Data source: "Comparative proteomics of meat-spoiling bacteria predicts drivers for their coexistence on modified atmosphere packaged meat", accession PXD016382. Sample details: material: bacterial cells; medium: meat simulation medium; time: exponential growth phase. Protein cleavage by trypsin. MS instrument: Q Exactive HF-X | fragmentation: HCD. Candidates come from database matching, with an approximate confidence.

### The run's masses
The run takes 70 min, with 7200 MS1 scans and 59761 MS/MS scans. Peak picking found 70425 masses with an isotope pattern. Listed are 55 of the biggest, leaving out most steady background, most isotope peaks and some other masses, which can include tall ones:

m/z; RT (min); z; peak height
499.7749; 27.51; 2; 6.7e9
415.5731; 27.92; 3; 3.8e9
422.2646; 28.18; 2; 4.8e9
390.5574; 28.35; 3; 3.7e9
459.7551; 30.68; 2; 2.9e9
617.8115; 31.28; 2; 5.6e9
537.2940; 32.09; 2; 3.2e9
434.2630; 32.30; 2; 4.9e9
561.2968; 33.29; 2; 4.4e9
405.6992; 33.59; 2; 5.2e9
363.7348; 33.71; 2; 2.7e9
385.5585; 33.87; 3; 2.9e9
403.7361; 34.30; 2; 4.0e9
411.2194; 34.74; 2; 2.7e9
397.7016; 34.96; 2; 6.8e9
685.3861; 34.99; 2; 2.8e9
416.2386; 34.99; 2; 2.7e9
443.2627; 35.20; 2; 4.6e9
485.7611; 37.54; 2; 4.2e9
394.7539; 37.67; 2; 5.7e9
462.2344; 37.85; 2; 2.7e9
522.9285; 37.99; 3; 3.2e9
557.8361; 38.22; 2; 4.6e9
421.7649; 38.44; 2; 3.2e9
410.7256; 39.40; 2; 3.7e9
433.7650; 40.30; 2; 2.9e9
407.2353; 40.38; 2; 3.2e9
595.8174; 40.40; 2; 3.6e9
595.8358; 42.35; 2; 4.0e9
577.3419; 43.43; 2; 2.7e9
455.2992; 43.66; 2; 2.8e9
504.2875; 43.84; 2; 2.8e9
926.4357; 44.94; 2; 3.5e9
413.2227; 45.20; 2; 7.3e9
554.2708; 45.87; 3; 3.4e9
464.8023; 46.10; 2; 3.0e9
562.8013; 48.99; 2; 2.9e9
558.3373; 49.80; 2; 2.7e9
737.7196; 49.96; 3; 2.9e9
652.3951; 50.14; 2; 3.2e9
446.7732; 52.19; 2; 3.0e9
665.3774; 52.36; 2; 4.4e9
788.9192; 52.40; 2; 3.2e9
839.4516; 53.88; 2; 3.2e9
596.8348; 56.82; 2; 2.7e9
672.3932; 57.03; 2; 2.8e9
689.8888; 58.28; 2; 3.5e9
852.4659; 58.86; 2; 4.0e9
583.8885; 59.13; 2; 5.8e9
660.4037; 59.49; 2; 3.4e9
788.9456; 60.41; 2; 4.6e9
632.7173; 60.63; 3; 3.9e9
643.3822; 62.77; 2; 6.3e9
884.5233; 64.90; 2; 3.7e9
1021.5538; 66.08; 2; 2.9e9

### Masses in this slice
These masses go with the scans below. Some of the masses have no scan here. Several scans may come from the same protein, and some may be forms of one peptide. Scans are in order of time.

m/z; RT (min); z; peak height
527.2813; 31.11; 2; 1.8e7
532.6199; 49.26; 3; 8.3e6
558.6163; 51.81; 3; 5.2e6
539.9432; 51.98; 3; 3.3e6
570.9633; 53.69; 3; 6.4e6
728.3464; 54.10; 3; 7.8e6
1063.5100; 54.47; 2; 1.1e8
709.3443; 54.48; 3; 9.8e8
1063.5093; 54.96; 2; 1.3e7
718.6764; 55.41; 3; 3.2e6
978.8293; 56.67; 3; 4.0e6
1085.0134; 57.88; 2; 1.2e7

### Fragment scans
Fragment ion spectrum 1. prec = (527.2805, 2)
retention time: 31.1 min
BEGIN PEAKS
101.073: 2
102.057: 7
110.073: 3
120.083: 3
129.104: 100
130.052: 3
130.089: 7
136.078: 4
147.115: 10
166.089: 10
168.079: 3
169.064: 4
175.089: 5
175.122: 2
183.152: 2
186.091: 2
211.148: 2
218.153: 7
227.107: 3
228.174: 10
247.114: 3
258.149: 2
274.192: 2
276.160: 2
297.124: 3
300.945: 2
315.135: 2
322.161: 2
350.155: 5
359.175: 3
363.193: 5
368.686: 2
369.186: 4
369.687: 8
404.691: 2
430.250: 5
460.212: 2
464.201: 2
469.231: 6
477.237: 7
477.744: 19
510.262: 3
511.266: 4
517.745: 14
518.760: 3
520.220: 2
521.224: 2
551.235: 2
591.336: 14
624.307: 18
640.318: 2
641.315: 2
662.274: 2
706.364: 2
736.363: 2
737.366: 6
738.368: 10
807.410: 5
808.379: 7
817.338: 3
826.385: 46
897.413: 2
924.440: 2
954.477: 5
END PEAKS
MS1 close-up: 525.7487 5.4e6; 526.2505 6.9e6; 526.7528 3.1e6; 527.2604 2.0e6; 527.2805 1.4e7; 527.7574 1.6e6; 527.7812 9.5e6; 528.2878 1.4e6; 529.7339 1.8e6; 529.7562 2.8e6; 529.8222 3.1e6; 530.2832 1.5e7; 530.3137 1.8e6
Top candidate: VKW(+15.99)FNSEK (90%)
Annotation:
m/z 129.104: y1-H2O
m/z 826.385: y6
m/z 477.744: y7++
m/z 624.307: y5
m/z 147.115: y1
m/z 228.174: b2
m/z 102.057: imm E
m/z 130.089: y1-NH3
m/z 477.237: y4
m/z 808.379: y6-H2O
m/z 469.231: y7-NH3++
m/z 430.250: b3
m/z 363.193: y3
m/z 954.477: y7
m/z 120.083: imm F
m/z 518.760: precursor-NH3++
m/z 404.691: y6-H2O++
m/z 258.149: y2-H2O
m/z 464.201: W(+15.99)FN internal
m/z 460.212: y4-NH3
m/z 211.148: b2-NH3
m/z 276.160: y2
m/z 551.235: W(+15.99)FNS internal

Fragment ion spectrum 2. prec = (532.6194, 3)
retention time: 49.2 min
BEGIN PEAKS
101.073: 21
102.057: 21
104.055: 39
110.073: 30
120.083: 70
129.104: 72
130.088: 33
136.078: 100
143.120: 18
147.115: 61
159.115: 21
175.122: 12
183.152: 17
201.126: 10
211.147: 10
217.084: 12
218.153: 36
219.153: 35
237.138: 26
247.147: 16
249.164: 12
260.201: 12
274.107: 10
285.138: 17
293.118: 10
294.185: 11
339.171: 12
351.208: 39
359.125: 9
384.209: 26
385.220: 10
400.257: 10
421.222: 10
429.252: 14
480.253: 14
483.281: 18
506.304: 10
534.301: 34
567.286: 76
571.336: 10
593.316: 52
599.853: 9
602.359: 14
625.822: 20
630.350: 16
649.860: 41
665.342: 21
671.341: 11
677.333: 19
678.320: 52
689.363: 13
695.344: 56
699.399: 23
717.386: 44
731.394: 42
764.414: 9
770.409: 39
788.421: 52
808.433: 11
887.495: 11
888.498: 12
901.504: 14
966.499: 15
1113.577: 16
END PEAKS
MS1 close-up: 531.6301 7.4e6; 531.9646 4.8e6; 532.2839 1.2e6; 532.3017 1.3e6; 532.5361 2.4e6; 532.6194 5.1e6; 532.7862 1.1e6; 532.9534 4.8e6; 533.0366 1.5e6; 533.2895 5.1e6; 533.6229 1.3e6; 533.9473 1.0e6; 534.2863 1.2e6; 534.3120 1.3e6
Top candidate: VFVHFSAIQSEGFK (99%)
Annotation:
m/z 567.286: y5
m/z 129.104: y1-H2O
m/z 120.083: imm F
m/z 147.115: y1
m/z 695.344: y6
m/z 678.320: y6-NH3
m/z 788.421: b7
m/z 717.386: b6
m/z 351.208: y3
m/z 770.409: b7-H2O
m/z 219.153: a2
m/z 130.088: y1-NH3
m/z 110.073: imm H
m/z 384.209: FVH internal
m/z 237.138: VH internal
m/z 101.073: imm Q
m/z 102.057: imm E
m/z 625.822: y11++
m/z 677.333: y6-H2O
m/z 483.281: b4
m/z 285.138: HF internal
m/z 1113.577: y10
m/z 630.350: b5
m/z 247.147: b2
m/z 966.499: y9
m/z 480.253: y4
m/z 901.504: b8
m/z 217.084: SE internal
m/z 339.171: y6-H2O++
m/z 808.433: y7
m/z 294.185: y2
m/z 274.107: SEG internal

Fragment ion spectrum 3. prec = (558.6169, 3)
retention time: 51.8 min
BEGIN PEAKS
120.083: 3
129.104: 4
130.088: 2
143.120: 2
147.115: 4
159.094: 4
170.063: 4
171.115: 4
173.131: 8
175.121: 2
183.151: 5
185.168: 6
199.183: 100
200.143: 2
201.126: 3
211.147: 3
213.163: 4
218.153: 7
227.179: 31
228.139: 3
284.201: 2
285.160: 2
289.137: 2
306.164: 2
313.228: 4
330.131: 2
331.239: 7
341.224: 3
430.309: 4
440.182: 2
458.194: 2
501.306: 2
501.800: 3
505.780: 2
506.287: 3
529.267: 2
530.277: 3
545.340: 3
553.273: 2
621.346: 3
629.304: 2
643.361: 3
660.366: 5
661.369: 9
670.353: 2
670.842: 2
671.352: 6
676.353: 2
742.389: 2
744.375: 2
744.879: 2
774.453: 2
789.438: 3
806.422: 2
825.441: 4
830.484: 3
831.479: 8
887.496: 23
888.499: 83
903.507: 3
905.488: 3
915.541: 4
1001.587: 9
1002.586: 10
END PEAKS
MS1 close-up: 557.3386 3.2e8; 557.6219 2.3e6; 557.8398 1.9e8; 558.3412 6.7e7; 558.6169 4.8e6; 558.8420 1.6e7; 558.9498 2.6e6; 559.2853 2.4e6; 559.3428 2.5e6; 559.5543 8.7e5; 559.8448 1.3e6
Top candidate: WFNSEK(+57.02)GFGFIER (35%); or other (65%)
Annotation:
m/z 159.094: imm W
m/z 825.441: y7
m/z 120.083: imm F
m/z 621.346: y5
m/z 175.121: y1
m/z 505.780: y8++
m/z 629.304: b10++
m/z 670.842: y11++
m/z 744.879: y12++ isotope
m/z 744.375: y12++
m/z 306.164: a2

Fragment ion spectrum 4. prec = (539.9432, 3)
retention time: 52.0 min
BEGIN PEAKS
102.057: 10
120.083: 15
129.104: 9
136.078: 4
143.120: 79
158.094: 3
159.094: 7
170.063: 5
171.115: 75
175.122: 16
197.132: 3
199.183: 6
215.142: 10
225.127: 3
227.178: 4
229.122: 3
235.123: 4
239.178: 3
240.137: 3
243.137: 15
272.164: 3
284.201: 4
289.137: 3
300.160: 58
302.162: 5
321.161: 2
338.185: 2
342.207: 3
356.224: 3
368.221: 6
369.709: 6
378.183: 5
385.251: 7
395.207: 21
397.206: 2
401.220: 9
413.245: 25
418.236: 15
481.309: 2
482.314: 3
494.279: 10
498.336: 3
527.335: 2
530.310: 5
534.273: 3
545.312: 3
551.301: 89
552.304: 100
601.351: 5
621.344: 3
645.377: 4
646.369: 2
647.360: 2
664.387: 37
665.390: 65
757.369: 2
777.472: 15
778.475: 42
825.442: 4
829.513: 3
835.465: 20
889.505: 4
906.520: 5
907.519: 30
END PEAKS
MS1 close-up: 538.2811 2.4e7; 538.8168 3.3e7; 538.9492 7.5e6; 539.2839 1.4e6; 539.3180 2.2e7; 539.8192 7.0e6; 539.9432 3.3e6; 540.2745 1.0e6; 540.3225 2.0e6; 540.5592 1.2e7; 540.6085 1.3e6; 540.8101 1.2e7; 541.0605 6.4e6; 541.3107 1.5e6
Top candidate: unknown

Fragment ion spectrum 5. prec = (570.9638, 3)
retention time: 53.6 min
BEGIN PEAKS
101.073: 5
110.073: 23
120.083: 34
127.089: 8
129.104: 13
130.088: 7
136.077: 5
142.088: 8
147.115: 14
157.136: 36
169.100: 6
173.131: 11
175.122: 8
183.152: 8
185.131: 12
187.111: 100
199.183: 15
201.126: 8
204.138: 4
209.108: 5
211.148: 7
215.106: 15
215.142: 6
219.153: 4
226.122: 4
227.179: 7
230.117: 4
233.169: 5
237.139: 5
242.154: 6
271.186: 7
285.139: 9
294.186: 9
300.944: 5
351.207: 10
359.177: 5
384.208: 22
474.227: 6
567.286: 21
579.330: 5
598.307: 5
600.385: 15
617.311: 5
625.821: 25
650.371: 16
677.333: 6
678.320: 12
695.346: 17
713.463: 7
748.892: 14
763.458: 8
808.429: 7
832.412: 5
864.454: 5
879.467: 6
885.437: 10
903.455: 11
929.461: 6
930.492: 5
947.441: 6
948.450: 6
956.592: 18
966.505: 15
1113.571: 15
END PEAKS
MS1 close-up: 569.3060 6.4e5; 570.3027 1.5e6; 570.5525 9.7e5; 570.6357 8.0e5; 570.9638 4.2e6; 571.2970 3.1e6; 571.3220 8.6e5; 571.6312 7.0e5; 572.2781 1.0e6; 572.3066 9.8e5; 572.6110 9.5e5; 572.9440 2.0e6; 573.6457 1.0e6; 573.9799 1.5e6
Against scan 2, the neutral mass is about 115.03 Da heavier. Recurring here: scan 2's y2, y3, y5, y6, y7, y9, y10 and y11++. Moved by the same mass: scan 2's b4 to 598.307 (b5 here), b6 to 832.412 (b7 here), b7 to 903.455 (b8 here).
Top candidate: DVFVHFSAIQSEGFK (99%)
Annotation:
m/z 187.111: a2
m/z 157.136: AI-CO internal
m/z 120.083: imm F
m/z 625.821: y11++
m/z 110.073: imm H
m/z 384.208: FVH internal
m/z 567.286: y5
m/z 695.346: y6
m/z 966.505: y9
m/z 215.106: b2
m/z 1113.571: y10
m/z 147.115: y1
m/z 748.892: y13++
m/z 129.104: y1-H2O
m/z 678.320: y6-NH3
m/z 185.131: AI internal
m/z 903.455: b8
m/z 351.207: y3
m/z 885.437: b8-H2O
m/z 285.139: HF internal
m/z 294.186: y2
m/z 808.429: y7
m/z 130.088: y1-NH3
m/z 677.333: y6-H2O
m/z 879.467: y8
m/z 242.154: IQ internal
m/z 101.073: imm Q
m/z 237.139: VH internal
m/z 598.307: b5
m/z 617.311: y11-NH3++
m/z 832.412: b7

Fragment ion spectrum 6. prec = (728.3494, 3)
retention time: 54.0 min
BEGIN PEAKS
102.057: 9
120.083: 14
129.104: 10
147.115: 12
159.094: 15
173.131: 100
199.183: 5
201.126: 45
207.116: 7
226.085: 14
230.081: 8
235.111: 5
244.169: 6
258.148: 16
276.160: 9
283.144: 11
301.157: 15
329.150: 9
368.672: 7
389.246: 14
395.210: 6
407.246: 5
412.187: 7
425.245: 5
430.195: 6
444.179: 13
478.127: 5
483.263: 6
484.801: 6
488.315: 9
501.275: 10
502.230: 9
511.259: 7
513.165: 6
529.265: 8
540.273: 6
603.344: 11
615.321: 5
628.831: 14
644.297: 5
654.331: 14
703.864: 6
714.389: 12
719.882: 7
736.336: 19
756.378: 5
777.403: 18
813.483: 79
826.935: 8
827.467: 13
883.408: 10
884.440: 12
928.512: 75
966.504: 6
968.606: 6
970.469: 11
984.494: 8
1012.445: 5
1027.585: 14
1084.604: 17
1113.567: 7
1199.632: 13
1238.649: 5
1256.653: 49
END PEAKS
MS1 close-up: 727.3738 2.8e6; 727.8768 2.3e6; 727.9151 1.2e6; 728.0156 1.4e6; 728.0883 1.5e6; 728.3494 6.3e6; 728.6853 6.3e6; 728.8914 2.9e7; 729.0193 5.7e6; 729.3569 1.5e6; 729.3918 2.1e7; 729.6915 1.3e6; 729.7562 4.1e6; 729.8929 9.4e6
Relative to scan 5, the neutral mass is about 472.16 Da heavier. Shared peaks include scan 5's y1, y9 and y10.
Top candidate: ENGDDVFVH(+57.02)FSAIQSEGFK (90%)
Annotation:
m/z 736.336: b13-NH3++
m/z 777.403: y13++
m/z 654.331: y11++
m/z 226.085: b2-H2O
m/z 120.083: imm F
m/z 884.440: y15++
m/z 147.115: y1
m/z 970.469: y17++
m/z 129.104: y1-H2O
m/z 102.057: a1
m/z 826.935: y14++
m/z 1113.567: y10
m/z 703.864: y12++
m/z 966.504: y9
m/z 513.165: b5-H2O

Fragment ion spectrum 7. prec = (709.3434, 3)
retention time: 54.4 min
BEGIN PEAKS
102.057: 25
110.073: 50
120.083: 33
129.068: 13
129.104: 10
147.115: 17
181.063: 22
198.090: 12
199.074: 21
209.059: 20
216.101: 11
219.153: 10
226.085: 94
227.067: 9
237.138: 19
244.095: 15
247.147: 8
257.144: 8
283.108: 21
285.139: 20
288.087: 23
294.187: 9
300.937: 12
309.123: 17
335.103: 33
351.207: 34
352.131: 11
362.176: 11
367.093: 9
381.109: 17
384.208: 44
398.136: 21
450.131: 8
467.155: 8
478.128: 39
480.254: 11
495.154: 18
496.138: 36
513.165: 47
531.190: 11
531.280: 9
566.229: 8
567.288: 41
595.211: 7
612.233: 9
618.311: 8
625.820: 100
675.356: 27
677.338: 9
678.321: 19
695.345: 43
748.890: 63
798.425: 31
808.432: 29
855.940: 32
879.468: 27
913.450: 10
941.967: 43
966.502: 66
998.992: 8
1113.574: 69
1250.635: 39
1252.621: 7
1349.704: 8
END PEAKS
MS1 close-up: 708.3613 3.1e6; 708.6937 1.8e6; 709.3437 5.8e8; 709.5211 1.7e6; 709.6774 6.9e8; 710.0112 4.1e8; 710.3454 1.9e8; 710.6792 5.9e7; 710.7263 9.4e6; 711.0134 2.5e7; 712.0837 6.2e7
Relative to scan 6, this peptide measures about 57.02 Da lighter. The peaks in common include that scan's y1, y9 and y10. Moved by the same mass, divided by the ion's charge: that scan's y11++ to 625.820, y12++ to 675.356, y13++ to 748.890, y14++ to 798.425, y15++ to 855.940.
Top candidate: ENGDDVFVHFSAIQSEGFK (99%)
Annotation:
m/z 625.820: y11++
m/z 226.085: b2-H2O
m/z 1113.574: y10
m/z 966.502: y9
m/z 748.890: y13++
m/z 110.073: imm H
m/z 513.165: b5-H2O
m/z 384.208: FVH internal
m/z 695.345: y6
m/z 941.967: y17++
m/z 567.288: y5
m/z 1250.635: y11
m/z 351.207: y3
m/z 120.083: imm F
m/z 855.940: y15++
m/z 798.425: y14++
m/z 808.432: y7
m/z 675.356: y12++
m/z 879.468: y8
m/z 102.057: a1
m/z 288.087: GDD internal
m/z 283.108: b3-H2O
m/z 398.136: b4-H2O
m/z 285.139: HF internal
m/z 237.138: VH internal
m/z 678.321: y6-NH3
m/z 147.115: y1
m/z 244.095: b2
m/z 216.101: a2
m/z 362.176: DVF internal
m/z 480.254: y4
m/z 913.450: y16++
m/z 219.153: VF-CO internal
m/z 129.104: y1-H2O
m/z 227.067: b2-NH3
m/z 677.338: y6-H2O
m/z 531.280: FVHF internal
m/z 294.187: y2
m/z 612.233: b6-H2O
m/z 247.147: VF internal
m/z 257.144: HF-CO internal
m/z 998.992: y18++
m/z 1349.704: y12

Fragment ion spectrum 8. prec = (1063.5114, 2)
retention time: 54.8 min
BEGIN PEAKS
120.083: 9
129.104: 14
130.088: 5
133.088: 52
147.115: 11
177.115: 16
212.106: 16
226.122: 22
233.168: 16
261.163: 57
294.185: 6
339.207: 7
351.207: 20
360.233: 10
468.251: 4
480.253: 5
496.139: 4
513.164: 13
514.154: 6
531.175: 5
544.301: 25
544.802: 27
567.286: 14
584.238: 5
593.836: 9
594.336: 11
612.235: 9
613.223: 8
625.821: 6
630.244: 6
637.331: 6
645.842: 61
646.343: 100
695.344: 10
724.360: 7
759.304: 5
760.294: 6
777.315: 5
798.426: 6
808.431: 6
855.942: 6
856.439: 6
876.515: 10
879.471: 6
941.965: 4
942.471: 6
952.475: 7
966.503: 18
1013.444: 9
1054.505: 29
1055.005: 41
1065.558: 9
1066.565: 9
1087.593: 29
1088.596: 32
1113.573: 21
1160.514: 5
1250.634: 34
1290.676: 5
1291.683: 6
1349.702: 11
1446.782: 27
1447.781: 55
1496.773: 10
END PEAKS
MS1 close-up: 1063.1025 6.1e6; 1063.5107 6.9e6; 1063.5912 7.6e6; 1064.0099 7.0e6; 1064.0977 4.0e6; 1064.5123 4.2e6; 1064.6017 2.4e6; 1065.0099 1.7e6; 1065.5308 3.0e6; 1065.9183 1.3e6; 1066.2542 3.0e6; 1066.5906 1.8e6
Same neutral mass as scan 7, at another charge and at about the same time. Shared peaks include that scan's y9, y10, y11, y11++, y12, y14++, y15++ and y17++.
Top candidate: ENGDDVFVHFSAIQSEGFK (99%)
Annotation:
m/z 1055.005: precursor-NH3++
m/z 1250.634: y11
m/z 1054.505: precursor-H2O++
m/z 1113.573: y10
m/z 351.207: y3
m/z 966.503: y9
m/z 129.104: y1-H2O
m/z 567.286: y5
m/z 513.164: b5-H2O
m/z 1349.702: y12
m/z 147.115: y1
m/z 695.344: y6
m/z 1496.773: y13
m/z 120.083: imm F
m/z 612.235: b6-H2O
m/z 1013.444: b9
m/z 613.223: b6-NH3
m/z 625.821: y11++
m/z 856.439: y15++ isotope
m/z 879.471: y8
m/z 294.185: y2
m/z 760.294: b7-NH3
m/z 942.471: y17++ isotope
m/z 808.431: y7
m/z 798.426: y14++
m/z 855.942: y15++
m/z 514.154: b5-NH3
m/z 630.244: b6
m/z 531.175: b5
m/z 777.315: b7
m/z 1160.514: b10
m/z 130.088: y1-NH3
m/z 759.304: b7-H2O
m/z 480.253: y4
m/z 941.965: y17++

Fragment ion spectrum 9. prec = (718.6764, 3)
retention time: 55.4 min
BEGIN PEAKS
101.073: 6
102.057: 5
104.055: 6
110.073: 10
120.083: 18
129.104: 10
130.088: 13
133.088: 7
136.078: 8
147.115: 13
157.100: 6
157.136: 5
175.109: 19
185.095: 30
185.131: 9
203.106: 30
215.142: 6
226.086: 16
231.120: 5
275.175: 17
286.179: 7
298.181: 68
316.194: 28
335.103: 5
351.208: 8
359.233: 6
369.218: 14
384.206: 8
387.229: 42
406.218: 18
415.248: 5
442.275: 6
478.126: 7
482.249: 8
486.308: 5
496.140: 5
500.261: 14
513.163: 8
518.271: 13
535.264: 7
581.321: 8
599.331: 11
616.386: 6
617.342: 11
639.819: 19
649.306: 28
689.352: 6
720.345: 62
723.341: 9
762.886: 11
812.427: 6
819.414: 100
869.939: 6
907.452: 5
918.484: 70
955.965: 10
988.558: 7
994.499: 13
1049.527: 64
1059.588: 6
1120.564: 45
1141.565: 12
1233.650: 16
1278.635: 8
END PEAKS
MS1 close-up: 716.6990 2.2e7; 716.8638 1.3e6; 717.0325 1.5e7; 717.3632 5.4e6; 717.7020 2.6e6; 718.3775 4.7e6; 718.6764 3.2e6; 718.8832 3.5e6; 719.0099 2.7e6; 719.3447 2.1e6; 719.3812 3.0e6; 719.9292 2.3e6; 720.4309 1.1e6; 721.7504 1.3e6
Compared with scan 7, the neutral mass is about 28.00 Da heavier. Shared peaks include scan 7's y1 and y3. Moved by the same mass, divided by the ion's charge: scan 7's y6 to 723.341, y9 to 994.499, y10 to 1141.565, y11 to 1278.635, y11++ to 639.819.
Top candidate: ENGDDVFVHFSAIQS(+27.99)EGFK (85%); or other (15%)
Annotation:
m/z 639.819: y11++
m/z 120.083: imm F
m/z 226.086: b2-H2O
m/z 130.088: y1-NH3
m/z 994.499: y9
m/z 147.115: y1
m/z 1141.565: y10
m/z 762.886: y13++
m/z 129.104: y1-H2O
m/z 955.965: y17++
m/z 110.073: imm H
m/z 723.341: y6
m/z 513.163: b5-H2O
m/z 1278.635: y11
m/z 351.208: y3
m/z 689.352: y12++
m/z 812.427: y14++
m/z 869.939: y15++
m/z 101.073: imm Q
m/z 102.057: a1

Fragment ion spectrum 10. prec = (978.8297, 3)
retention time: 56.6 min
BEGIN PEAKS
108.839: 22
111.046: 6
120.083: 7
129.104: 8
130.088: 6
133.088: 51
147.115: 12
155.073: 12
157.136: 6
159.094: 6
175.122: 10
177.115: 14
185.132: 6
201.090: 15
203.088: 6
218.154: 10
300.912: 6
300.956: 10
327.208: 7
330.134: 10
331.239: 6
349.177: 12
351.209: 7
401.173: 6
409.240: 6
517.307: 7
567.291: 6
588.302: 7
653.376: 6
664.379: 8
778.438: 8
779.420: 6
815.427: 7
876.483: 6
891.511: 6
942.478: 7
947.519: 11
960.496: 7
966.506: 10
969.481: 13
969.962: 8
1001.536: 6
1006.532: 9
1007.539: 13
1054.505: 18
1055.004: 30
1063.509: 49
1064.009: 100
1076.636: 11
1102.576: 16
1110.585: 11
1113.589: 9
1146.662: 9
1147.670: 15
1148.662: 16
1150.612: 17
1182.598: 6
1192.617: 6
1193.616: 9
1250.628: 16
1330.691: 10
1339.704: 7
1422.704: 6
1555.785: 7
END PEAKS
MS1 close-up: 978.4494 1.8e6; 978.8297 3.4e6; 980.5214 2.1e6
Top candidate: GFGFIERENGDDVFVHFSAIQSEGFK via the M+2 peak (30%); or GFGFIEREN(+0.98)GDDVFVHFSAIQSEGFK via the M+1 peak (30%); or other (40%)
Deamidation and a 13C precursor both add about 1 Da.
Annotation (first sequence):
m/z 1064.009: y19++ isotope
m/z 1063.509: y19++
m/z 1055.004: y19-NH3++
m/z 1054.505: y19-H2O++
m/z 1250.628: y11
m/z 147.115: y1
m/z 966.506: y9
m/z 129.104: y1-H2O
m/z 120.083: imm F
m/z 351.209: y3
m/z 567.291: y5
m/z 130.088: y1-NH3

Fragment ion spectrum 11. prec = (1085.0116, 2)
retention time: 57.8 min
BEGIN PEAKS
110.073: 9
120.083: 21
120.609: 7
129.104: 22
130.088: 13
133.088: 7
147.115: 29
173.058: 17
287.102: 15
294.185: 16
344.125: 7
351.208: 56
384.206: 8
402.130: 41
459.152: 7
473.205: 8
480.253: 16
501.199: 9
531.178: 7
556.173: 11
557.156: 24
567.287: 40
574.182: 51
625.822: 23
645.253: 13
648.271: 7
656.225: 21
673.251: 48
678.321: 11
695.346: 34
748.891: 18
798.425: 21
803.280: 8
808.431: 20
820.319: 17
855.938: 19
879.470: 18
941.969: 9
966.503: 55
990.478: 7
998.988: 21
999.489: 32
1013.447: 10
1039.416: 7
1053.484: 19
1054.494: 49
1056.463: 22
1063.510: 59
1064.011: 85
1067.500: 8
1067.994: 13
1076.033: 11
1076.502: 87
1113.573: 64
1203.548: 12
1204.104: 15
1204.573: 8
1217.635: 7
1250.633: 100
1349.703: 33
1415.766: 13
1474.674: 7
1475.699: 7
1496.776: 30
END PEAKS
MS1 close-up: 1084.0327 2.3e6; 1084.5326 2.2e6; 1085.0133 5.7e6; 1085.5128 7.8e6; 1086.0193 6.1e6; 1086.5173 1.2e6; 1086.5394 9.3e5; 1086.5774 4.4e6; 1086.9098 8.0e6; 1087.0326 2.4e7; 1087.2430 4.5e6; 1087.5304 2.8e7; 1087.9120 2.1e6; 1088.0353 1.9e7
Compared with scan 6, the neutral mass is about 14.02 Da lighter. Shared peaks include scan 6's y1, y9 and y10.
Top candidate: (+43.01)-ENGDDVFVHFSAIQSEGFK (90%)
Annotation:
m/z 1250.633: y11
m/z 1076.502: precursor-NH3++
m/z 1113.573: y10
m/z 351.208: y3
m/z 966.503: y9
m/z 574.182: b5
m/z 673.251: b6
m/z 402.130: NGDD internal
m/z 567.287: y5
m/z 695.346: y6
m/z 1349.703: y12
m/z 999.489: y18++ isotope
m/z 1496.776: y13
m/z 147.115: y1
m/z 557.156: b5-NH3
m/z 625.822: y11++
m/z 129.104: y1-H2O
m/z 120.083: imm F
m/z 998.988: y18++
m/z 656.225: b6-NH3
m/z 798.425: y14++
m/z 808.431: y7
m/z 855.938: y15++
m/z 879.470: y8
m/z 748.891: y13++
m/z 820.319: b7
m/z 173.058: b1
m/z 294.185: y2
m/z 480.253: y4
m/z 287.102: b2
m/z 645.253: a6
m/z 130.088: y1-NH3
m/z 556.173: b5-H2O
m/z 678.321: y6-NH3
m/z 110.073: imm H
m/z 941.969: y17++
m/z 384.206: FVH internal
m/z 459.152: b4
m/z 1474.674: b13
m/z 1039.416: b9-NH3
m/z 344.125: b3
m/z 990.478: y18-NH3++

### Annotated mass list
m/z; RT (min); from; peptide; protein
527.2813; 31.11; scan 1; VKW(+15.99)FNSEK; cspC
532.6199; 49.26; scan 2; VFVHFSAIQSEGFK; cspC
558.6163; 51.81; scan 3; WFNSEK(+57.02)GFGFIER (only a guess); cspC, if the peptide is right
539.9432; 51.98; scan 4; unlabelled; -
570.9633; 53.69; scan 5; DVFVHFSAIQSEGFK; cspC
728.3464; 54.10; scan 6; ENGDDVFVH(+57.02)FSAIQSEGFK; cspC
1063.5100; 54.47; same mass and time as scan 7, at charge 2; ENGDDVFVHFSAIQSEGFK; cspC
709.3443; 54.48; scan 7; ENGDDVFVHFSAIQSEGFK; cspC
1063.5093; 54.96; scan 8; ENGDDVFVHFSAIQSEGFK; cspC
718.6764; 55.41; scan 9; ENGDDVFVHFSAIQS(+27.99)EGFK; cspC
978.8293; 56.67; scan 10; GFGFIERENGDDVFVHFSAIQSEGFK via the M+2 peak (only a guess); cspC, if the peptide is right
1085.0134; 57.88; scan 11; (+43.01)-ENGDDVFVHFSAIQSEGFK; cspC

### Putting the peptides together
- Scans 1, 2, 5, 6, 7, 8, 9 and 11: 4 peptides of Cold-shock protein (cspC, A0A1D2L855). These scans cover residues 6-13 and 21-39 of its 66 residues. Scans 3 and 10 may belong here too.